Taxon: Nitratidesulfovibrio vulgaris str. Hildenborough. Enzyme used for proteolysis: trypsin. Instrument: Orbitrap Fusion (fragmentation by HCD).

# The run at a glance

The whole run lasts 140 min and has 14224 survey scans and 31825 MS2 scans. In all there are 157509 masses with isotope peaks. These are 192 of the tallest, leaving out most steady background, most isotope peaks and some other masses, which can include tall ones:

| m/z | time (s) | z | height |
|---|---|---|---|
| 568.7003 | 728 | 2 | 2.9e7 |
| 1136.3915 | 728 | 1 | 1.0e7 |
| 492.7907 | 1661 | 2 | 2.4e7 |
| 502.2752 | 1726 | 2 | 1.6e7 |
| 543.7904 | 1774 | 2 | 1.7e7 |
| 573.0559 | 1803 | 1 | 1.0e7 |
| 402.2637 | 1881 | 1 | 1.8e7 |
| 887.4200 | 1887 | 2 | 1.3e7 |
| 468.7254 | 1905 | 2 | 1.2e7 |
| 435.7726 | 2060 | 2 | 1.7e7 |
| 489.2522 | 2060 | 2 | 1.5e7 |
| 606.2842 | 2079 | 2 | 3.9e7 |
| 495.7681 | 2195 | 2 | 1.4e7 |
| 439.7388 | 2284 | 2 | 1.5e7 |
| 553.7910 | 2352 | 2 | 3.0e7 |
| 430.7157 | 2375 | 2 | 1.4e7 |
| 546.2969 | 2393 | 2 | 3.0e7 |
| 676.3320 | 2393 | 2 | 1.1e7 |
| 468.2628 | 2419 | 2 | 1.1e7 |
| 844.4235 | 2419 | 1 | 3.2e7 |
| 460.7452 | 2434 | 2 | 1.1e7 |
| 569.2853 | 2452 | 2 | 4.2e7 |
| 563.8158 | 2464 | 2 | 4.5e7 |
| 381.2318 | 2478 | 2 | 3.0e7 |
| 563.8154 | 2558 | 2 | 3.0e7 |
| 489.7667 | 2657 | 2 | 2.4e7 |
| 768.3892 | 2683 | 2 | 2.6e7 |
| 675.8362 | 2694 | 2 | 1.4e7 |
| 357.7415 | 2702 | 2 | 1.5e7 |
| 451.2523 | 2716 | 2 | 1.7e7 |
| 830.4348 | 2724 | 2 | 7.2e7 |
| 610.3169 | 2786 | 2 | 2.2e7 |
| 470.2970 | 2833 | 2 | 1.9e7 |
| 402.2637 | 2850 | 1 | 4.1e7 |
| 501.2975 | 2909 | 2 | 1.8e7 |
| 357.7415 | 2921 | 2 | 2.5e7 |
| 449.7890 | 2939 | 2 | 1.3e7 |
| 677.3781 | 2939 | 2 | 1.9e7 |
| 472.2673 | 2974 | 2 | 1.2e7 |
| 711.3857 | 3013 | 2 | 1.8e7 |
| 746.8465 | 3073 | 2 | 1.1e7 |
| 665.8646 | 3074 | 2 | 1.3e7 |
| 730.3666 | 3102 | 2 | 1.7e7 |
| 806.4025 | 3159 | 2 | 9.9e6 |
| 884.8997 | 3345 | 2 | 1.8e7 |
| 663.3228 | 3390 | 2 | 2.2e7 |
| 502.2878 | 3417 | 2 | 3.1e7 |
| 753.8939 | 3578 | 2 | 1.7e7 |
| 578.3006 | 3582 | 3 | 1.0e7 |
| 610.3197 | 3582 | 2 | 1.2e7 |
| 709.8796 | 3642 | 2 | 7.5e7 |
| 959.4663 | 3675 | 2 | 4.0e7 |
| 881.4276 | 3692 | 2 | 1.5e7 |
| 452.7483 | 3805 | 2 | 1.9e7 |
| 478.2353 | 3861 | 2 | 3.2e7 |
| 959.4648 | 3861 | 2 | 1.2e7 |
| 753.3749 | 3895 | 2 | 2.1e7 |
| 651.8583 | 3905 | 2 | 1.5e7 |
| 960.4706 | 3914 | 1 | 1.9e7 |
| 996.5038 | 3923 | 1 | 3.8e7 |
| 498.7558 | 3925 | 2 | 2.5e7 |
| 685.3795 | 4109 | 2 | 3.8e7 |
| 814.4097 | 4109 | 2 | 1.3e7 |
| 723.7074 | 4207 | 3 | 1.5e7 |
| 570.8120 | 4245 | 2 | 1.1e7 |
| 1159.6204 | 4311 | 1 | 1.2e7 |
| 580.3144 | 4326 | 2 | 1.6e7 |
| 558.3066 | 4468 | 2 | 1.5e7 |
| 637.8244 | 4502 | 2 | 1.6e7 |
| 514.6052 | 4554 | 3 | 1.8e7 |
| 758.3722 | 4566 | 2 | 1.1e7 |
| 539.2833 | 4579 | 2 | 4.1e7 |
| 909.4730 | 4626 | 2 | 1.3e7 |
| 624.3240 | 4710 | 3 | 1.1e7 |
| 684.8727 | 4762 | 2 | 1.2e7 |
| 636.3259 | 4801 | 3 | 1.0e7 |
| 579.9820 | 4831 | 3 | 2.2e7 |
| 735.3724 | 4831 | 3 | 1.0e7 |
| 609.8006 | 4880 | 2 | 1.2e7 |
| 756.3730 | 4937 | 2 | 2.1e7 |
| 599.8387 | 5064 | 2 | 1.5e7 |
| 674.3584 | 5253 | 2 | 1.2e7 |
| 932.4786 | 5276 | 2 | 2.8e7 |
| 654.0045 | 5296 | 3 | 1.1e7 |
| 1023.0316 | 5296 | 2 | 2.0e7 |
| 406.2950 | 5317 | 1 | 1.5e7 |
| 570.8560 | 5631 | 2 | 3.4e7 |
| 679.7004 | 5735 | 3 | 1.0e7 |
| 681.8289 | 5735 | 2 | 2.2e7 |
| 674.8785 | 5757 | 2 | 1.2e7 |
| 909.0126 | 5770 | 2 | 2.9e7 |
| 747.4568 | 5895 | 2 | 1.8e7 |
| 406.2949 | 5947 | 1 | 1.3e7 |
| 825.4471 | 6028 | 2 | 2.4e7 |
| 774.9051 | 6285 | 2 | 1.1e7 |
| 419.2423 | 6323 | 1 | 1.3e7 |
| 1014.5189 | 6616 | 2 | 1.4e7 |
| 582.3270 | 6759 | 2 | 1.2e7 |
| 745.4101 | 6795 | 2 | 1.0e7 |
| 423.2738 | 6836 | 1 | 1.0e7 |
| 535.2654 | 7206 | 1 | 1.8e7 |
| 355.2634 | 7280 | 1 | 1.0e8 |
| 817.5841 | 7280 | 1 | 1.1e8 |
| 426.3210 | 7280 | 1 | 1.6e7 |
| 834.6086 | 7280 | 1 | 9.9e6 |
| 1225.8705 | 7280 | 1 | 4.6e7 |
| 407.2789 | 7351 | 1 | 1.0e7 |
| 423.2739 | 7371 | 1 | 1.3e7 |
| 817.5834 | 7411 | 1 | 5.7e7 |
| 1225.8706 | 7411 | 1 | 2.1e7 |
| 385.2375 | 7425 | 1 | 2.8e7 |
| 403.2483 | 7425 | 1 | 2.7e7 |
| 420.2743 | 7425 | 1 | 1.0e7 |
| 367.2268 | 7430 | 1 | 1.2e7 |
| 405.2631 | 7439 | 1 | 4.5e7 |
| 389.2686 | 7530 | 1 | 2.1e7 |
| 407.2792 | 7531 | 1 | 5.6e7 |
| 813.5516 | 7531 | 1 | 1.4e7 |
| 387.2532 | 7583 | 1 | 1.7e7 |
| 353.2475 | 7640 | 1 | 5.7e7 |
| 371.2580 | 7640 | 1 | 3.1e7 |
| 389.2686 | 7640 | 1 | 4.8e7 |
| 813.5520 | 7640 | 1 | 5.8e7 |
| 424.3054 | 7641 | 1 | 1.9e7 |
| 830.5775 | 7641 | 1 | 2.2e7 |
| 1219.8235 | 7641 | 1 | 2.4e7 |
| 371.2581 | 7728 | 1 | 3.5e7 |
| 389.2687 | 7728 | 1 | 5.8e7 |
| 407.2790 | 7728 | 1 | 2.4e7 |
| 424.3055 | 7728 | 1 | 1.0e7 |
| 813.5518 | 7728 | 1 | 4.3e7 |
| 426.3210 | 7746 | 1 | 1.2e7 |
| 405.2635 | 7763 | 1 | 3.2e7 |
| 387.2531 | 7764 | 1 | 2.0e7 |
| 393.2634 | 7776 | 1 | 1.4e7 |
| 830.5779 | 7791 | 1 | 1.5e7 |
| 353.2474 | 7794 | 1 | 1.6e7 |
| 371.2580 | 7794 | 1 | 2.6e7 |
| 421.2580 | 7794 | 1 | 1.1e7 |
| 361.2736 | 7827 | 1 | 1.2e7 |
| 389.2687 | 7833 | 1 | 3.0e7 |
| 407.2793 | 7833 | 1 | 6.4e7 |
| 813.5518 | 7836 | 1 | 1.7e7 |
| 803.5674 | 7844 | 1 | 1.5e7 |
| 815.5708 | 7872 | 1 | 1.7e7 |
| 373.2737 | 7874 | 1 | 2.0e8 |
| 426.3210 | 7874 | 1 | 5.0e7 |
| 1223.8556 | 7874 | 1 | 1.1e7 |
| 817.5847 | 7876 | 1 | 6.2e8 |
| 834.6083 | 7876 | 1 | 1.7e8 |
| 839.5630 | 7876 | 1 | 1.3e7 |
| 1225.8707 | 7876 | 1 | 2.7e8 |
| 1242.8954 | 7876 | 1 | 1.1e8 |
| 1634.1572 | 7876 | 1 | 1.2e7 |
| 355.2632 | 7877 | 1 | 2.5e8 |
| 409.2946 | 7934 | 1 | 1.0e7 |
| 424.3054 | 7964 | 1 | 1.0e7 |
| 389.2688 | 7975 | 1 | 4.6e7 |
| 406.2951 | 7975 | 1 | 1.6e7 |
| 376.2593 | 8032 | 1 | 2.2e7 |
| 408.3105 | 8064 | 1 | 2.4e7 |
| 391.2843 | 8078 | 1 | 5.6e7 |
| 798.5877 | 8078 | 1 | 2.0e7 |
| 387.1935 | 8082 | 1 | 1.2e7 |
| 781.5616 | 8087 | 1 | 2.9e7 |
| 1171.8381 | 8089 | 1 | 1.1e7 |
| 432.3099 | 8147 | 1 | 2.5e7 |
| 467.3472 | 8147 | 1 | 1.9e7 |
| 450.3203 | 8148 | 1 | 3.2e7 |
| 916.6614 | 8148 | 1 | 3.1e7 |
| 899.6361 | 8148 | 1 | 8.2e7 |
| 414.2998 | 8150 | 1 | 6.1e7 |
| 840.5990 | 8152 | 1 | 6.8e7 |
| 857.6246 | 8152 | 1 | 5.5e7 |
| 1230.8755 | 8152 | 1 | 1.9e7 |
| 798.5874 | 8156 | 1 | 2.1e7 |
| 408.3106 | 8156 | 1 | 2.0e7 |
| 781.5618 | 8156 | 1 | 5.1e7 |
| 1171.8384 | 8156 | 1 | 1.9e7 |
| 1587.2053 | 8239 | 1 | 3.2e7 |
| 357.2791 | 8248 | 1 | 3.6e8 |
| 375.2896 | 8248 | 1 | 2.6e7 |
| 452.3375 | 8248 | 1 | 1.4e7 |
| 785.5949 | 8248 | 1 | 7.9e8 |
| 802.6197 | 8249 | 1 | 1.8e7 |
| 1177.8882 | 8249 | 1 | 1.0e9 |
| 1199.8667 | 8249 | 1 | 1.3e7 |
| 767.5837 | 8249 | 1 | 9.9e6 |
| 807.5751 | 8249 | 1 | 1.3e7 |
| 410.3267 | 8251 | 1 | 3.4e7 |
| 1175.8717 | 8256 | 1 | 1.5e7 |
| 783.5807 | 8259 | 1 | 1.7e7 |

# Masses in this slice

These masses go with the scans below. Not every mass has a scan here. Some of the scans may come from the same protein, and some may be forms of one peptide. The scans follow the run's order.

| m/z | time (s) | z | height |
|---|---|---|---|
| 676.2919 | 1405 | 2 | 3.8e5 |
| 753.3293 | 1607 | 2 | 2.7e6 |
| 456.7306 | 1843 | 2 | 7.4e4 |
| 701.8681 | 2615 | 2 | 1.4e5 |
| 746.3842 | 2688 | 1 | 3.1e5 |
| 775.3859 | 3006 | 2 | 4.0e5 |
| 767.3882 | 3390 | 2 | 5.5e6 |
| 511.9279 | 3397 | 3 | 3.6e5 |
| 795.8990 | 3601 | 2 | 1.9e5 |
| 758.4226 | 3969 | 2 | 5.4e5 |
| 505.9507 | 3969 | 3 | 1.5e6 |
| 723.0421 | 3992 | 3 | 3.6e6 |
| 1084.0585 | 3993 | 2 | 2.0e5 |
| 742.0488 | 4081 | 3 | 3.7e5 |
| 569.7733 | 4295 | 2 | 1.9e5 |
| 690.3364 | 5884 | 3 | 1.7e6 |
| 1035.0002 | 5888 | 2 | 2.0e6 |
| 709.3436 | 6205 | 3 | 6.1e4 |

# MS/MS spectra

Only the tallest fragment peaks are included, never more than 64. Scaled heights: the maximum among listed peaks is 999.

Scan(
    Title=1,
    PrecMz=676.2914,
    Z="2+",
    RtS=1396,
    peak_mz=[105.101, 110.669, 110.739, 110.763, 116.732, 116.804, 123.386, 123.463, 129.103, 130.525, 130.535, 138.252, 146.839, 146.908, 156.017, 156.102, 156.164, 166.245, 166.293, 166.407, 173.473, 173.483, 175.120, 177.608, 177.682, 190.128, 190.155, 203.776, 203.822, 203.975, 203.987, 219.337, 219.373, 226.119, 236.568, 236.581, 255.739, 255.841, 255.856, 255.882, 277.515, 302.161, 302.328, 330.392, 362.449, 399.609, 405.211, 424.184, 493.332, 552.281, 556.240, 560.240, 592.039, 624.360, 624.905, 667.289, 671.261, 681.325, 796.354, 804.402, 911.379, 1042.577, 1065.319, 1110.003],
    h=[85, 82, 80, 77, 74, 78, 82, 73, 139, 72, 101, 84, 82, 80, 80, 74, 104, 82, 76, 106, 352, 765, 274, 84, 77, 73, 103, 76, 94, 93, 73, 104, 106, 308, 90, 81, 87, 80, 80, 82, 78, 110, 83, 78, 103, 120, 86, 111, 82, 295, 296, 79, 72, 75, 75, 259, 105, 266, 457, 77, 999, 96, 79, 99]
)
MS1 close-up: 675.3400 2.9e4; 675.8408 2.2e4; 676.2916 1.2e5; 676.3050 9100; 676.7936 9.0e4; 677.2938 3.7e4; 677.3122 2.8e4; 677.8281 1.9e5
Identified fragments:
175.120 → y1 +R
405.211 → y3 +TE
552.281 → y4 +F
681.325 → y5 +E
796.354 → y6 +D
911.379 → y7 +D
556.240 → b5
671.261 → b6 +D
424.184 → b4-17
667.289 → precursor-18(2+)
What it could be:
  [Gln->pyro-Glu]-QSNKDDEFTER	0.99
From: Type I secretion outer membrane protein, TolC family (DVU_1013, Q72DB6)

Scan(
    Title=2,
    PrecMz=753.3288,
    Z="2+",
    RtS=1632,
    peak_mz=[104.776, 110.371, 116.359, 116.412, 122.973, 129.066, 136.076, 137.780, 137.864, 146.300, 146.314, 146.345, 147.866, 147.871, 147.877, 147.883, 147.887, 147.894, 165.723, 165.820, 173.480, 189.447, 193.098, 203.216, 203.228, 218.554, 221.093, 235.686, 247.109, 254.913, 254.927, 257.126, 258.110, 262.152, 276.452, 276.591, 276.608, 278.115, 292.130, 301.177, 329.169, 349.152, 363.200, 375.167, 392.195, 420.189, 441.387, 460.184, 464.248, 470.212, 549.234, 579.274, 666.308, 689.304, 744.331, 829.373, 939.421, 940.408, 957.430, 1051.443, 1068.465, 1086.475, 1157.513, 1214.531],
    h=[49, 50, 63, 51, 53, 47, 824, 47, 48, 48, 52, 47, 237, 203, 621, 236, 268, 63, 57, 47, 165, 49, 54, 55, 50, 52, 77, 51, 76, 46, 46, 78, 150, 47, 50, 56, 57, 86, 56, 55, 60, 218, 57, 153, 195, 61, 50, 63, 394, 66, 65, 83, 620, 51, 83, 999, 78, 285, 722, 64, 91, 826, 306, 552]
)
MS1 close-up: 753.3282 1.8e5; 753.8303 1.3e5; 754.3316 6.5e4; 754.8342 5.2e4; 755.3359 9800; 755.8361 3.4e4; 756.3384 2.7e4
Identified fragments:
262.152 → y2 +SR
363.200 → y3 +T
464.248 → y4 +T
579.274 → y5 +D
666.308 → y6 +S
829.373 → y7 +Y
957.430 → y8 +Q
1086.475 → y9 +E
1157.513 → y10 +A
1214.531 → y11 +G
689.304 → y12(2+) +Y
129.066 → b2 +AG
292.130 → b3 +Y
349.152 → b4 +G
420.189 → b5 +A
549.234 → b6 +E
939.421 → y8-18
940.408 → y8-17
470.212 → y8-18(2+)
1068.465 → y9-18
392.195 → a5
744.331 → precursor-18(2+)
193.098 → GY-28 internal
221.093 → GY internal
258.110 → EQ internal
278.115 → GYG internal
136.076 → Imm-Y
What it could be:
  AGYGAEQYSDTTSR	0.99
From: Type I secretion outer membrane protein, TolC family (DVU_1013, Q72DB6)

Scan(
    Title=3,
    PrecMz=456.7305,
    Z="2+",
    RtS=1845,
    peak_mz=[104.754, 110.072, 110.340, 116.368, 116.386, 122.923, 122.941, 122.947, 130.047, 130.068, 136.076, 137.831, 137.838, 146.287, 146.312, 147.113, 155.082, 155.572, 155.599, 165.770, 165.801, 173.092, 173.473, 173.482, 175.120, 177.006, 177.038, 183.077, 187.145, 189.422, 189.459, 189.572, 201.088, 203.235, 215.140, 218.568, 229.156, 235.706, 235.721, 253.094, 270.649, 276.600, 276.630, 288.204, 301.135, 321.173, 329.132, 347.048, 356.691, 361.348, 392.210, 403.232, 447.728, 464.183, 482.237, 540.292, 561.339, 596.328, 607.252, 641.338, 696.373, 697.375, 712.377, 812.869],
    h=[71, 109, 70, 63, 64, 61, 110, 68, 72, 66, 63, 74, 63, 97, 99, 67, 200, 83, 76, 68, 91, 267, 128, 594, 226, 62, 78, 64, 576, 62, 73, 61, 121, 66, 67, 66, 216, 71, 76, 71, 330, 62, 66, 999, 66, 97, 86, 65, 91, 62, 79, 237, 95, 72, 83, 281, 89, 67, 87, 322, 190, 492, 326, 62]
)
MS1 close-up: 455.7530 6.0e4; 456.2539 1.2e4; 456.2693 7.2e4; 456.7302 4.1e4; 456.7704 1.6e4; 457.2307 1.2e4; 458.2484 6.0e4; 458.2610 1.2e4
Identified fragments:
175.120 → y1 +R
288.204 → y2 +L
403.232 → y3 +D
540.292 → y4 +H
270.649 → y4(2+)
641.338 → y5 +T
321.173 → y5(2+)
712.377 → y6 +A
356.691 → y6(2+)
392.210 → y7(2+) +A
201.088 → b2 +EA
183.077 → b2-18
607.252 → b6-18
173.092 → a2
447.728 → precursor-18(2+)
253.094 → HD internal
110.072 → Imm-H
What it could be:
  EAATHDLR	0.99
From: Type I secretion outer membrane protein, TolC family (DVU_1013, Q72DB6)

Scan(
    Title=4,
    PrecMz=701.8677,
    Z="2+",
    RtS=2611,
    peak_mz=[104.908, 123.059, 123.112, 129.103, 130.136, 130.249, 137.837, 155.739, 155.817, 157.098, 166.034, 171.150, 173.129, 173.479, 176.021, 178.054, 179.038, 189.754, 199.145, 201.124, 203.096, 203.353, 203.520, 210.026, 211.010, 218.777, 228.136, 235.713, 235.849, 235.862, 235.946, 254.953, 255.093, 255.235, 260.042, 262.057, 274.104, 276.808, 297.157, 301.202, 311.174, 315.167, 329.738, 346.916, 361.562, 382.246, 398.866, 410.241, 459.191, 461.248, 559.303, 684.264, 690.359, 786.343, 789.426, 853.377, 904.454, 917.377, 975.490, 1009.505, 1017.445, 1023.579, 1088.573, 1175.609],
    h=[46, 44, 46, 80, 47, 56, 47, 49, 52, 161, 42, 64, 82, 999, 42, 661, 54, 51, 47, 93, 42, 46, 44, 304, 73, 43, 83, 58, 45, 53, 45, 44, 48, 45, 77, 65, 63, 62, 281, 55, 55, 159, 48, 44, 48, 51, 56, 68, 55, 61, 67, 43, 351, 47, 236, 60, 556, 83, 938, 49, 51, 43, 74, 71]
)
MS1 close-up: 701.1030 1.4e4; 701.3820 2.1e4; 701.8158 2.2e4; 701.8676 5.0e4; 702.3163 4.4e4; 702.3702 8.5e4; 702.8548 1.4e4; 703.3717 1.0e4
Identified fragments:
461.248 → y4
690.359 → y6 +TQ
789.426 → y7 +V
904.454 → y8 +D
975.490 → y9 +A
1088.573 → y10 +I
1175.609 → y11 +S
157.098 → b2 +GV
228.136 → b3 +A
315.167 → b4 +S
297.157 → b4-18
410.241 → b5-18
129.103 → a2
173.129 → SI-28 internal
201.124 → SI internal
What it could be:
  GVASIADVTQTQGR	0.99
From: Type I secretion outer membrane protein, TolC family (DVU_1013, Q72DB6)

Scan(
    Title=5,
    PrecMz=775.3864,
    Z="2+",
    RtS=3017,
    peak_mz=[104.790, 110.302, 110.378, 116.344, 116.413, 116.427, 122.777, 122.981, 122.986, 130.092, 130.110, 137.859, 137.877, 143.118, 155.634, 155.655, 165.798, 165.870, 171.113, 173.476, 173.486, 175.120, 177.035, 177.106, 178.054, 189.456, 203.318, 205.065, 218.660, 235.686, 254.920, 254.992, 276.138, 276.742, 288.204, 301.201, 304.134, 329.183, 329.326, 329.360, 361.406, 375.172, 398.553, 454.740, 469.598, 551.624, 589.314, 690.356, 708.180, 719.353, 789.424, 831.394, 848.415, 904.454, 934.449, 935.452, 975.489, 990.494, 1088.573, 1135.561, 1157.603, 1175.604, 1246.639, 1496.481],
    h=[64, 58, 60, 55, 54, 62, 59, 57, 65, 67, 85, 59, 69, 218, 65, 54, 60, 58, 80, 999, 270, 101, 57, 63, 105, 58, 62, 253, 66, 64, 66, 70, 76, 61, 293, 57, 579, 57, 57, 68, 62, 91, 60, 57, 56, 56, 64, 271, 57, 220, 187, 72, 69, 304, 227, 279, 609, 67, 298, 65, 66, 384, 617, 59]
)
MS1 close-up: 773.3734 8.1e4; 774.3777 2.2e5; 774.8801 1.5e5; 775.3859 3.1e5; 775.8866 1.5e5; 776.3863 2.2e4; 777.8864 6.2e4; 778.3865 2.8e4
Relative to scan 4, the neutral mass is about 147.04 Da heavier. Recurring here: scan 4's y6, y7, y8, y9, y10 and y11. Moved by the same mass: scan 4's b2 to 304.134 (b3 here), b3 to 375.172 (b4 here).
Identified fragments:
175.120 → y1 +R
589.314 → y5
690.356 → y6 +T
789.424 → y7 +V
904.454 → y8 +D
975.489 → y9 +A
1088.573 → y10 +I
1175.604 → y11 +S
1246.639 → y12 +A
205.065 → b2 +M[Oxidation]G
304.134 → b3 +V
375.172 → b4 +A
1157.603 → y11-18
276.138 → a3
143.118 → VA-28 internal
171.113 → VA internal
329.183 → VTQ internal
What it could be:
  M[Oxidation]GVASIADVTQTQGR	0.99
From: Type I secretion outer membrane protein, TolC family (DVU_1013, Q72DB6)

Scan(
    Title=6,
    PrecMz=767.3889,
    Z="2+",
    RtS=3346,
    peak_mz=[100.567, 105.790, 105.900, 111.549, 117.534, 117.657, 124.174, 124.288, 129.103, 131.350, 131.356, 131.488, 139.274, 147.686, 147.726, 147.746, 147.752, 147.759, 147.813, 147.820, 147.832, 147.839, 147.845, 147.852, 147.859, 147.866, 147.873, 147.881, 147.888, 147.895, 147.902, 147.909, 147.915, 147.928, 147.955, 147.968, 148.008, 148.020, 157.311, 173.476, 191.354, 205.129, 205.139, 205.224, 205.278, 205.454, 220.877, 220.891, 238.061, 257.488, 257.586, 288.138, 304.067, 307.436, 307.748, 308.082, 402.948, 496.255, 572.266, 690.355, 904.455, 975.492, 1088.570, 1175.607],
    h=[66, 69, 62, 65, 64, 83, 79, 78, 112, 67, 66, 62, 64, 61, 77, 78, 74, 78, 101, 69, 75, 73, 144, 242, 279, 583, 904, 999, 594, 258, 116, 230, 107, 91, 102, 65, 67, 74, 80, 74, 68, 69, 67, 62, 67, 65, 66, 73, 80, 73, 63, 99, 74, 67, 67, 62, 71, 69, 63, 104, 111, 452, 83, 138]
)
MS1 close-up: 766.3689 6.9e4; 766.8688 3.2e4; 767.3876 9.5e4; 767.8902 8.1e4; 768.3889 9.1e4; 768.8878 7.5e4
Compared with scan 5, the neutral mass is about 15.99 Da lighter. Recurring here: scan 5's y6, y8, y9, y10 and y11. Shifted by that mass: that scan's b3 to 288.138.
Identified fragments:
690.355 → y6
904.455 → y8 +DV
975.492 → y9 +A
1088.570 → y10 +I
1175.607 → y11 +S
288.138 → b3 +MGV
What it could be:
  MGVASIADVTQTQGR	0.90
From: Type I secretion outer membrane protein, TolC family (DVU_1013, Q72DB6)

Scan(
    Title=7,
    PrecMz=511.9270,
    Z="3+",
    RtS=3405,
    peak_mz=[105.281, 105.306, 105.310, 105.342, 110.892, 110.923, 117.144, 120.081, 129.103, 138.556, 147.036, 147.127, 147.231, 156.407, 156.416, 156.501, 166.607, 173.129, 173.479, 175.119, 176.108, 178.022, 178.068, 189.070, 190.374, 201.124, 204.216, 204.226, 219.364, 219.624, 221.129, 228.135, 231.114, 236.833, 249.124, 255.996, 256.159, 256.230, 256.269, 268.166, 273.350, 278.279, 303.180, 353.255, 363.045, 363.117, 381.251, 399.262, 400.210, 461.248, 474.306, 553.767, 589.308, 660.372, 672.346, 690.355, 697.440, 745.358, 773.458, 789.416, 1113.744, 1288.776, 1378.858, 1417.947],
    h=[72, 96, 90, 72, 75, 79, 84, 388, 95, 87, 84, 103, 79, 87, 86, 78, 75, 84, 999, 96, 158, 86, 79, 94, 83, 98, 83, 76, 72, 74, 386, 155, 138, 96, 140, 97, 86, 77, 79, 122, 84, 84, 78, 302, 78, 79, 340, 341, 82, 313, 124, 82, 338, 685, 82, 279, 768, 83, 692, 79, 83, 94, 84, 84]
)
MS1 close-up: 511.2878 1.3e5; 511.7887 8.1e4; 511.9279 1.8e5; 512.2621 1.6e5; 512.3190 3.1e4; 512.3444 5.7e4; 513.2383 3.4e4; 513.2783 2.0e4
Compared with scan 5, this peptide measures about 16.00 Da lighter. Recurring here: that scan's y1, y5, y6 and y7. Moved by the same mass: that scan's b2 to 189.070.
Identified fragments:
175.119 → y1 +R
461.248 → y4 +TQG
589.308 → y5 +Q
690.355 → y6 +T
789.416 → y7 +V
189.070 → b2 +MG
745.358 → b8
672.346 → y6-18
What it could be:
  MGVASIADVTQTQGR	0.90
From: Type I secretion outer membrane protein, TolC family (DVU_1013, Q72DB6)

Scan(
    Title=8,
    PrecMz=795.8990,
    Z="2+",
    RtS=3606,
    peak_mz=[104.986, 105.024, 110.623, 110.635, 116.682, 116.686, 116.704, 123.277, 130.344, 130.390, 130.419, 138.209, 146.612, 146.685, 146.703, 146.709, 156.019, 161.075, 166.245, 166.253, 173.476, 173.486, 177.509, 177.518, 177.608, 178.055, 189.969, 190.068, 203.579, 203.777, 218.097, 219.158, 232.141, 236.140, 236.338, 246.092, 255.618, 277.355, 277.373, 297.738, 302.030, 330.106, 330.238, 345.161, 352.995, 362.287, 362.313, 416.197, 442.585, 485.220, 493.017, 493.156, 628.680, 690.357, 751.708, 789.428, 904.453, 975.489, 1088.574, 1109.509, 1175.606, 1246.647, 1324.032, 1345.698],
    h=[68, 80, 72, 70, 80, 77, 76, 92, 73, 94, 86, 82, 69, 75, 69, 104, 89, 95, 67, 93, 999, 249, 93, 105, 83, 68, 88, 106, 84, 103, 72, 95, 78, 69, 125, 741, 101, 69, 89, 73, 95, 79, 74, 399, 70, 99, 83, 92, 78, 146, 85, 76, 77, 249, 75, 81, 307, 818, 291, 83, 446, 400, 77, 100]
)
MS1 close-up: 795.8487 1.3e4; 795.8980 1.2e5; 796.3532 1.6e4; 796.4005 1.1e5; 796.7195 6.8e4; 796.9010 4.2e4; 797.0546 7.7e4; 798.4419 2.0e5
Compared with scan 6, the neutral mass is about 57.02 Da heavier. The peaks in common include scan 6's y6, y8, y9, y10 and y11. Moved by the same mass: scan 6's b3 to 345.161.
Identified fragments:
232.141 → y2 +GR
690.357 → y6
789.428 → y7 +V
904.453 → y8 +D
975.489 → y9 +A
1088.574 → y10 +I
1175.606 → y11 +S
1246.647 → y12 +A
246.092 → b2 +[Carbamidomethyl]-MG
345.161 → b3 +V
416.197 → b4 +A
485.220 → b5-18
161.075 → a1
218.097 → a2
What it could be:
  [Carbamidomethyl]-MGVASIADVTQTQGR	0.70
  something unlisted	0.30
From: Type I secretion outer membrane protein, TolC family (DVU_1013, Q72DB6), if the peptide is right

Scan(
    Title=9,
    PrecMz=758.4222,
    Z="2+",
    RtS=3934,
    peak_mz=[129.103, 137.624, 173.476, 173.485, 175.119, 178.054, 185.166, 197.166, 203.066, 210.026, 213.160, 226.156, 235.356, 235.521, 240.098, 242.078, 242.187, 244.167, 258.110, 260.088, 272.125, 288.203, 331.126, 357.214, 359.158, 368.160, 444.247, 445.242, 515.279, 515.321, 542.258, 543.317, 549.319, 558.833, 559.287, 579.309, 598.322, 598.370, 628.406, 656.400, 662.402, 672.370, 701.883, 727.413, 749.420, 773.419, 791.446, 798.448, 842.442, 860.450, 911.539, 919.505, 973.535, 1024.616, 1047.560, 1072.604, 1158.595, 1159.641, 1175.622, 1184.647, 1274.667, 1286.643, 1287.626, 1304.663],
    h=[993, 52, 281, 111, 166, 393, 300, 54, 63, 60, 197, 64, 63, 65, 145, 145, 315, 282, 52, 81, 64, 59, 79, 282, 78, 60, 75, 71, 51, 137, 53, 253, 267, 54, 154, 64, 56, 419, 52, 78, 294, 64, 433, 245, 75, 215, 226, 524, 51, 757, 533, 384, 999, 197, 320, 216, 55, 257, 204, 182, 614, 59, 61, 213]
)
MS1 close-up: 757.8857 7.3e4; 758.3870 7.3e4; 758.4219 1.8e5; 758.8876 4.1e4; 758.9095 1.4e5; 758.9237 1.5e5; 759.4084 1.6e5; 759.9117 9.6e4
Identified fragments:
244.167 → y2 +PK
445.242 → y4 +SN
559.287 → y5 +N
672.370 → y6 +I
773.419 → y7 +T
860.450 → y8 +S
973.535 → y9 +L
1072.604 → y10 +V
1159.641 → y11 +S
1274.667 → y12 +D
701.883 → y13(2+) +K
242.187 → b2 +LK
357.214 → b3 +D
444.247 → b4 +S
543.317 → b5 +V
656.400 → b6 +L
129.103 → y1-18
226.156 → y2-18
542.258 → y5-17
842.442 → y8-18
515.321 → a5
628.406 → a6
749.420 → precursor-18(2+)
What it could be:
  LKDSVLSTINSNPK	0.99
From: Type I secretion outer membrane protein, TolC family (DVU_1013, Q72DB6)
Another precursor seems to contribute: LVEQQQELFNLR (2+, m/z 758.91): y1 175.119, b2 213.160, y2 288.203, y4 549.319, b5 598.322, y5 662.402, y6 791.446, y7 919.505, y8 1047.560, y9 1175.622, y10 1304.663

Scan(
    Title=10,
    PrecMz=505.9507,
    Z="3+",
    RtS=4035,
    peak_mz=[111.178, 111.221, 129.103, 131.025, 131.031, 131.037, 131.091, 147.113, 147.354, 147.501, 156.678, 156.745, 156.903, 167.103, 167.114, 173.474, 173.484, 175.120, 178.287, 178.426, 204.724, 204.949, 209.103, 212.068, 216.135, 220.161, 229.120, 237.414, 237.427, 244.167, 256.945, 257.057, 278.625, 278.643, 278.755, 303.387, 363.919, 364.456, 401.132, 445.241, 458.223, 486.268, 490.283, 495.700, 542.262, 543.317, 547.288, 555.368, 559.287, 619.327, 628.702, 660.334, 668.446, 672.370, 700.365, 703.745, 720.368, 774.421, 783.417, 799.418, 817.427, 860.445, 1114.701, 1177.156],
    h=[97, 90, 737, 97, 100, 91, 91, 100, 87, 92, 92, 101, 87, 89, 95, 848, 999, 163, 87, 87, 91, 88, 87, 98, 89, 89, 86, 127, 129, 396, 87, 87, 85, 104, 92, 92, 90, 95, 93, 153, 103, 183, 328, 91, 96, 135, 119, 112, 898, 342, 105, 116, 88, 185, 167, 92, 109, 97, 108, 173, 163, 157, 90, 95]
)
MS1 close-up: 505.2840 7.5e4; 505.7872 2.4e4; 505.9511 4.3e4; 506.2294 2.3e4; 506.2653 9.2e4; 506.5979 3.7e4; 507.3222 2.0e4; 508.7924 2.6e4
Same neutral mass as scan 9, at another charge, but 2 min later. Shared peaks include that scan's b5, y2, y4, y5, y6 and y8.
Identified fragments:
147.113 → y1 +K
244.167 → y2 +P
445.241 → y4 +SN
559.287 → y5 +N
672.370 → y6 +I
860.445 → y8 +ST
543.317 → b5
129.103 → y1-18
542.262 → y5-17
What it could be:
  LKDSVLSTINSNPK	0.99
From: Type I secretion outer membrane protein, TolC family (DVU_1013, Q72DB6)

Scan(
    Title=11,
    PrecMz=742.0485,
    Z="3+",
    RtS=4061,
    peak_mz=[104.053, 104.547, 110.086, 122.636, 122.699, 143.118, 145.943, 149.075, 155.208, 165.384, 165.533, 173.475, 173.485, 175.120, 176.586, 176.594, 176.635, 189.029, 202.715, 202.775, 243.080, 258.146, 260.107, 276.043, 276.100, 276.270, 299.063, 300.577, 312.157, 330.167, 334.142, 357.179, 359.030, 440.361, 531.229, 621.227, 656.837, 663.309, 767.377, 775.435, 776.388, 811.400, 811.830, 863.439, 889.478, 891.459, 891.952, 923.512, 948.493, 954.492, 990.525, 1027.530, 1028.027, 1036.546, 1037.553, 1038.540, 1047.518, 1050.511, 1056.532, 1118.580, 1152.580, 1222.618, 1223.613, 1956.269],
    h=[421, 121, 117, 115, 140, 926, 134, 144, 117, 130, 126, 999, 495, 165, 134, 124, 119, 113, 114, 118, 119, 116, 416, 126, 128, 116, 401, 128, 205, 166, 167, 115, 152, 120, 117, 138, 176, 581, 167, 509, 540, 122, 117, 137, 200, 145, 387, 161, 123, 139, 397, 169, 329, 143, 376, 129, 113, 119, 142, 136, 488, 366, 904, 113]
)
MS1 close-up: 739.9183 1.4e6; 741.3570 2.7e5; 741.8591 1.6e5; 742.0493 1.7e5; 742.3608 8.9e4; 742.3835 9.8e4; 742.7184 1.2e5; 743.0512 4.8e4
Identified fragments:
175.120 → y1 +R
663.309 → y6
776.388 → y7 +L
889.478 → y8 +I
990.525 → y9 +T
1118.580 → y10 +Q
656.837 → y11(2+) +H[Carbamidomethyl]
891.459 → y15(2+)
330.167 → b3 +LSE
1047.518 → y18-17(2+)
312.157 → b3-18
What it could be:
  LSEINVQQH[Carbamidomethyl]QTILGSQSER	0.90
From: Type I secretion outer membrane protein, TolC family (DVU_1013, Q72DB6)

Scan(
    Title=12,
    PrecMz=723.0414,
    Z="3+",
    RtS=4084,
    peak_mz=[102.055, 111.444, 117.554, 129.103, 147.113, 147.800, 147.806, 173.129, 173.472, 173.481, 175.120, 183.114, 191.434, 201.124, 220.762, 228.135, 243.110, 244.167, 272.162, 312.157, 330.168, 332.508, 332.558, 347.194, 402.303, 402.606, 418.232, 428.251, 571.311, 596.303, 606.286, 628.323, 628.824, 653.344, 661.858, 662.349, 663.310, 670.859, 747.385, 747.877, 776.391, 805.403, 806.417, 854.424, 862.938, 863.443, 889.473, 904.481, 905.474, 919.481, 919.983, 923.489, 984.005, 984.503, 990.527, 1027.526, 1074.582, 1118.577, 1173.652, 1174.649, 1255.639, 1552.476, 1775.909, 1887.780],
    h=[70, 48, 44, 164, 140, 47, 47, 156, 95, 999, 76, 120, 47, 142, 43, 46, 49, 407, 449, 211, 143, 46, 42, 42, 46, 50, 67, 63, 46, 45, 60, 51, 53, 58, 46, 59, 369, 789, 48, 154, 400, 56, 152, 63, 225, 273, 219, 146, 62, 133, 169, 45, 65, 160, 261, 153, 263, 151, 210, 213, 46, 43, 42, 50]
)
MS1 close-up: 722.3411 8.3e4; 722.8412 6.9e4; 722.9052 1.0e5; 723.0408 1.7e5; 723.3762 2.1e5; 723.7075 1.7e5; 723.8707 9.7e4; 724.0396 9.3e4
Relative to scan 11, the neutral mass is about 57.02 Da lighter. Shared peaks include that scan's b3, y1, y6, y7, y8, y9 and y10. Shifted by that mass, divided by the ion's charge: that scan's y11(2+) to 628.323, y15(2+) to 862.938.
Identified fragments:
175.120 → y1 +R
606.286 → y5
663.310 → y6 +G
776.391 → y7 +L
889.473 → y8 +I
990.527 → y9 +T
1118.577 → y10 +Q
1255.639 → y11 +H
628.323 → y11(2+)
862.938 → y15(2+)
919.481 → y16(2+) +I
984.005 → y17(2+) +E
1027.526 → y18(2+) +S
201.124 → b2 +LS
330.168 → b3 +E
747.385 → y13-18(2+)
747.877 → y13-17(2+)
854.424 → y15-17(2+)
183.114 → b2-18
312.157 → b3-18
923.489 → b17-18(2+)
173.129 → a2
102.055 → Imm-E
628.824 → y11(2+) M+1
863.443 → y15(2+) M+1
919.983 → y16(2+) M+1
What it could be:
  LSEINVQQHQTILGSQSER	0.99
From: Type I secretion outer membrane protein, TolC family (DVU_1013, Q72DB6)

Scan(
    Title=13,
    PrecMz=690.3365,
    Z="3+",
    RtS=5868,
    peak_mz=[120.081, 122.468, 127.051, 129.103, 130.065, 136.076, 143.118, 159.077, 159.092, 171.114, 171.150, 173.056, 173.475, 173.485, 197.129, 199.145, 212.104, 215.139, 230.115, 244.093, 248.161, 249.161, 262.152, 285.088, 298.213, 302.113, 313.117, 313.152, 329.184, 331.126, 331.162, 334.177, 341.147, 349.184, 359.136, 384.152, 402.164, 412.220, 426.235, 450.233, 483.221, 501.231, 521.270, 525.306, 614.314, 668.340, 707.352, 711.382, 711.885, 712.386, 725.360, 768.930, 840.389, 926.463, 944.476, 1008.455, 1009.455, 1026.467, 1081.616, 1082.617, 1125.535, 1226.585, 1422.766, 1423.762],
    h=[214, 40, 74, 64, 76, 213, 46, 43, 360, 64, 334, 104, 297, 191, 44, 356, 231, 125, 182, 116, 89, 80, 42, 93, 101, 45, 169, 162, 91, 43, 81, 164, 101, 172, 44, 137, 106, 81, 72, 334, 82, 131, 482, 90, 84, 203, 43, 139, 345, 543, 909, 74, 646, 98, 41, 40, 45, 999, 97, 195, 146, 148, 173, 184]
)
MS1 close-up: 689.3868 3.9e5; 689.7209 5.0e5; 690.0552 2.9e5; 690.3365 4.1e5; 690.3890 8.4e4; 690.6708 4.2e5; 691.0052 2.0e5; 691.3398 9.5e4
Identified fragments:
262.152 → y2 +SR
349.184 → y3 +S
450.233 → y4 +T
521.270 → y5 +A
668.340 → y6 +F
725.360 → y7 +G
840.389 → y8 +D
1026.467 → y9 +W
1125.535 → y10 +V
1226.585 → y11 +T
173.056 → b2 +GD
244.093 → b3 +A
331.126 → b4 +S
402.164 → b5 +A
501.231 → b6 +V
614.314 → b7 +L
944.476 → b10 +TQT
707.352 → y7-18
1008.455 → y9-18
313.117 → b4-18
384.152 → b5-18
483.221 → b6-18
926.463 → b10-18
143.118 → AV-28 internal
159.077 → AS internal
171.114 → AV internal
197.129 → LT-18 internal
212.104 → TQ-18 internal
215.139 → LT internal
230.115 → TQ internal
302.113 → WD internal
313.152 → TQT-18 internal
329.184 → QTV internal
331.162 → TQT internal
359.136 → WDG internal
120.081 → Imm-F
159.092 → Imm-W
1009.455 → y9-18 M+1
What it could be:
  GDASAVLTQTVWDGFATSSR	0.99
From: Type I secretion outer membrane protein, TolC family (DVU_1013, Q72DB6)

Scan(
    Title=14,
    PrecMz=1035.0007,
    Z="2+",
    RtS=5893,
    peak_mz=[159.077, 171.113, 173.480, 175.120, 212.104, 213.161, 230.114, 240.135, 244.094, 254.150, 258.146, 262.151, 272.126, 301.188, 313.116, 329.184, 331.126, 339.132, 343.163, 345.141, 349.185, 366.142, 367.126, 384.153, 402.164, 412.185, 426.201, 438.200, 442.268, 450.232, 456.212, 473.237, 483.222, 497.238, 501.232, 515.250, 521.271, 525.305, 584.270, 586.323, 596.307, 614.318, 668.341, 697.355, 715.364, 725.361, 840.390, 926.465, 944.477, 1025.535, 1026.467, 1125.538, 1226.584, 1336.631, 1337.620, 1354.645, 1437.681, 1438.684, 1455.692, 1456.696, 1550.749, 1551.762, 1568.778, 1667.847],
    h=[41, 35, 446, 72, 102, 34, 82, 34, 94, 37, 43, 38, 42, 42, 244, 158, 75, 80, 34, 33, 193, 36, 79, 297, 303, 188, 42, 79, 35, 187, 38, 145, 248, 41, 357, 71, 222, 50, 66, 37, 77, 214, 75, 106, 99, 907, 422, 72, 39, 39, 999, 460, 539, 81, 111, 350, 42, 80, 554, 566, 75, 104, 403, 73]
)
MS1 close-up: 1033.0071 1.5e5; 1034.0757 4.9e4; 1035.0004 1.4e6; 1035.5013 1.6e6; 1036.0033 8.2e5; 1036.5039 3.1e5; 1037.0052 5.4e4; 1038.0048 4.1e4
The same neutral mass as scan 13, at another charge and at about the same time. Shared peaks include scan 13's y4, y5, y6, y7, y8, y9, y10 and y11.
Identified fragments:
175.120 → y1 +R
262.151 → y2 +S
349.185 → y3 +S
450.232 → y4 +T
521.271 → y5 +A
668.341 → y6 +F
725.361 → y7 +G
840.390 → y8 +D
1026.467 → y9 +W
1125.538 → y10 +V
1226.584 → y11 +T
1354.645 → y12 +Q
1455.692 → y13 +T
1568.778 → y14 +L
1667.847 → y15 +V
244.094 → b3 +GDA
331.126 → b4 +S
402.164 → b5 +A
501.232 → b6 +V
614.318 → b7 +L
715.364 → b8 +T
944.477 → b10 +QT
1336.631 → y12-18
1337.620 → y12-17
1437.681 → y13-18
1551.762 → y14-17
313.116 → b4-18
384.153 → b5-18
483.222 → b6-18
596.307 → b7-18
697.355 → b8-18
926.465 → b10-18
1025.535 → b11-18
473.237 → a6
586.323 → a7
159.077 → AS internal
171.113 → AV internal
212.104 → TQ-18 internal
213.161 → VL internal
230.114 → TQ internal
240.135 → SAV-18 internal
258.146 → SAV internal
329.184 → QTV internal
345.141 → DASA internal
442.268 → VLTQ internal
1456.696 → y13 M+1
What it could be:
  GDASAVLTQTVWDGFATSSR	0.99
From: Type I secretion outer membrane protein, TolC family (DVU_1013, Q72DB6)

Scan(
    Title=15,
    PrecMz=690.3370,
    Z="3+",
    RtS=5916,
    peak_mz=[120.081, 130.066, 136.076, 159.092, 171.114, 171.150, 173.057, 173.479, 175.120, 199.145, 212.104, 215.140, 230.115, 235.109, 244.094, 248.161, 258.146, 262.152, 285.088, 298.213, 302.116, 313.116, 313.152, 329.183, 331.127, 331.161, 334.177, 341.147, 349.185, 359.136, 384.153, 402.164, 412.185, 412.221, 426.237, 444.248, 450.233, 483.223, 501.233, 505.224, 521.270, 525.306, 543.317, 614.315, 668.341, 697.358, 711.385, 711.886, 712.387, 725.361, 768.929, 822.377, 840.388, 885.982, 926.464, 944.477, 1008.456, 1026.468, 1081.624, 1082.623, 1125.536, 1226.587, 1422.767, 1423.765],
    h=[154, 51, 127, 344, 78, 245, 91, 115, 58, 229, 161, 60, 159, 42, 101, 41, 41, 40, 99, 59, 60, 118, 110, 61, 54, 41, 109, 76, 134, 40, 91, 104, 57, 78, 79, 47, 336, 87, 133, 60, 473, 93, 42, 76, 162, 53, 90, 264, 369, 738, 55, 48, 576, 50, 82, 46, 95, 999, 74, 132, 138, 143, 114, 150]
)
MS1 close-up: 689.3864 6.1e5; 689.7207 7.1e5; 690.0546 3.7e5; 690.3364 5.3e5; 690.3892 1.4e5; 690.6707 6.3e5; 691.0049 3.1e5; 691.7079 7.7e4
Same precursor as scan 13. Recurring here: scan 13's y4, y5, y6, y7, y8, y9, y10 and y11.
Identified fragments:
175.120 → y1 +R
262.152 → y2 +S
349.185 → y3 +S
450.233 → y4 +T
521.270 → y5 +A
668.341 → y6 +F
725.361 → y7 +G
840.388 → y8 +D
1026.468 → y9 +W
1125.536 → y10 +V
1226.587 → y11 +T
173.057 → b2 +GD
244.094 → b3 +A
331.127 → b4 +S
402.164 → b5 +A
501.233 → b6 +V
614.315 → b7 +L
944.477 → b10 +TQT
822.377 → y8-18
412.185 → y8-17(2+)
1008.456 → y9-18
505.224 → y9-17(2+)
313.116 → b4-18
384.153 → b5-18
483.223 → b6-18
697.358 → b8-18
926.464 → b10-18
171.114 → AV internal
212.104 → TQ-18 internal
215.140 → LT internal
230.115 → TQ internal
258.146 → SAV internal
302.116 → WD internal
313.152 → TQT-18 internal
329.183 → QTV internal
331.161 → TQT internal
359.136 → WDG internal
444.248 → LTQT internal
120.081 → Imm-F
159.092 → Imm-W
What it could be:
  GDASAVLTQTVWDGFATSSR	0.99
From: Type I secretion outer membrane protein, TolC family (DVU_1013, Q72DB6)

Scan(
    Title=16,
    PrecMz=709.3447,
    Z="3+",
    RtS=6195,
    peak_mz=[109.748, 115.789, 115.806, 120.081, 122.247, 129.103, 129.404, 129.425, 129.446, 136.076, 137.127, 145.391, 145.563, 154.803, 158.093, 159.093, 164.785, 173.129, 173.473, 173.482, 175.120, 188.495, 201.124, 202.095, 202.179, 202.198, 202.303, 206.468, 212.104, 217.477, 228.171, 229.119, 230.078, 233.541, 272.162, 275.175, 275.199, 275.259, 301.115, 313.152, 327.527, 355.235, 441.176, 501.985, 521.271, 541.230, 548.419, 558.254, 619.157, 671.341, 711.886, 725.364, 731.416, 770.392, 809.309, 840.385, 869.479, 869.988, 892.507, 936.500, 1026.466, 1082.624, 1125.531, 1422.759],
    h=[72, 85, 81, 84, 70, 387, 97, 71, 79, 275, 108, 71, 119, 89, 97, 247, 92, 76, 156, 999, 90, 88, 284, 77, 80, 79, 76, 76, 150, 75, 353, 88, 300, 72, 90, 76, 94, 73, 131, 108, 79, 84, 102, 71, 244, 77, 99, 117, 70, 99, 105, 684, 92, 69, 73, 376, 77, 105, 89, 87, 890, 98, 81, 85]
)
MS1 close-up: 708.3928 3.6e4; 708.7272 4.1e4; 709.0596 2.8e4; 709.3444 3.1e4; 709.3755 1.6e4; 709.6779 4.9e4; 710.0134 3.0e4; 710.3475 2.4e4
Against scan 15, the neutral mass is about 57.02 Da heavier. Recurring here: scan 15's y1, y5, y7, y8, y9 and y10. Moved by the same mass: scan 15's b2 to 230.078, b3 to 301.115, b6 to 558.254, b7 to 671.341.
Identified fragments:
175.120 → y1 +R
521.271 → y5
725.364 → y7 +GF
840.385 → y8 +D
1026.466 → y9 +W
1125.531 → y10 +V
230.078 → b2 +[Carbamidomethyl]-GD
301.115 → b3 +A
558.254 → b6 +SAV
671.341 → b7 +L
158.093 → y1-17
441.176 → b5-18
120.081 → Imm-F
159.093 → Imm-W
What it could be:
  [Carbamidomethyl]-GDASAVLTQTVWDGFATSSR	0.60
  GD[Carbamidomethyl]ASAVLTQTVWDGFATSSR	0.10
  something unlisted	0.30
Localization is not certain.
From: Type I secretion outer membrane protein, TolC family (DVU_1013, Q72DB6), if the peptide is right

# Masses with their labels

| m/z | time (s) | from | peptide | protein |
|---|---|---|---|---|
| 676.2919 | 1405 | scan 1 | [Gln->pyro-Glu]-QSNKDDEFTER | Type I secretion outer membrane protein, TolC family (Q72DB6) |
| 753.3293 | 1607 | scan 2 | AGYGAEQYSDTTSR | Type I secretion outer membrane protein, TolC family (Q72DB6) |
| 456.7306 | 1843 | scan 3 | EAATHDLR | Type I secretion outer membrane protein, TolC family (Q72DB6) |
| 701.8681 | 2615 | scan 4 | GVASIADVTQTQGR | Type I secretion outer membrane protein, TolC family (Q72DB6) |
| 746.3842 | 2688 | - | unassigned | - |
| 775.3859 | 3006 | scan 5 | M[Oxidation]GVASIADVTQTQGR | Type I secretion outer membrane protein, TolC family (Q72DB6) |
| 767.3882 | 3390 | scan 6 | MGVASIADVTQTQGR | Type I secretion outer membrane protein, TolC family (Q72DB6) |
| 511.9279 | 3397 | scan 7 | MGVASIADVTQTQGR | Type I secretion outer membrane protein, TolC family (Q72DB6) |
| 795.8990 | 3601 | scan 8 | [Carbamidomethyl]-MGVASIADVTQTQGR (uncertain) | Type I secretion outer membrane protein, TolC family (Q72DB6), if the peptide is right |
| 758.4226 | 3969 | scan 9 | LKDSVLSTINSNPK | Type I secretion outer membrane protein, TolC family (Q72DB6) |
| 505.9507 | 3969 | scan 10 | LKDSVLSTINSNPK | Type I secretion outer membrane protein, TolC family (Q72DB6) |
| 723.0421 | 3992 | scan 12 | LSEINVQQHQTILGSQSER | Type I secretion outer membrane protein, TolC family (Q72DB6) |
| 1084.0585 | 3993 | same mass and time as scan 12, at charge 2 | LSEINVQQHQTILGSQSER | Type I secretion outer membrane protein, TolC family (Q72DB6) |
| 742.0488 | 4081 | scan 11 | LSEINVQQH[Carbamidomethyl]QTILGSQSER | Type I secretion outer membrane protein, TolC family (Q72DB6) |
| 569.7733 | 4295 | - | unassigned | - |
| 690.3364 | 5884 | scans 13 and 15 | GDASAVLTQTVWDGFATSSR | Type I secretion outer membrane protein, TolC family (Q72DB6) |
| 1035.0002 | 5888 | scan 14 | GDASAVLTQTVWDGFATSSR | Type I secretion outer membrane protein, TolC family (Q72DB6) |
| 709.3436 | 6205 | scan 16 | [Carbamidomethyl]-GDASAVLTQTVWDGFATSSR (uncertain) | Type I secretion outer membrane protein, TolC family (Q72DB6), if the peptide is right |

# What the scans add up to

- Scans 1, 2, 3, 4, 5, 6, 7, 9, 10, 11, 12, 13, 14 and 15: 8 peptides of Type I secretion outer membrane protein, TolC family (DVU_1013, Q72DB6). These scans cover residues 38-51, 60-67, 81-125, 167-185 and 188-202 of its 456 residues. Scans 8 and 16 may belong here too.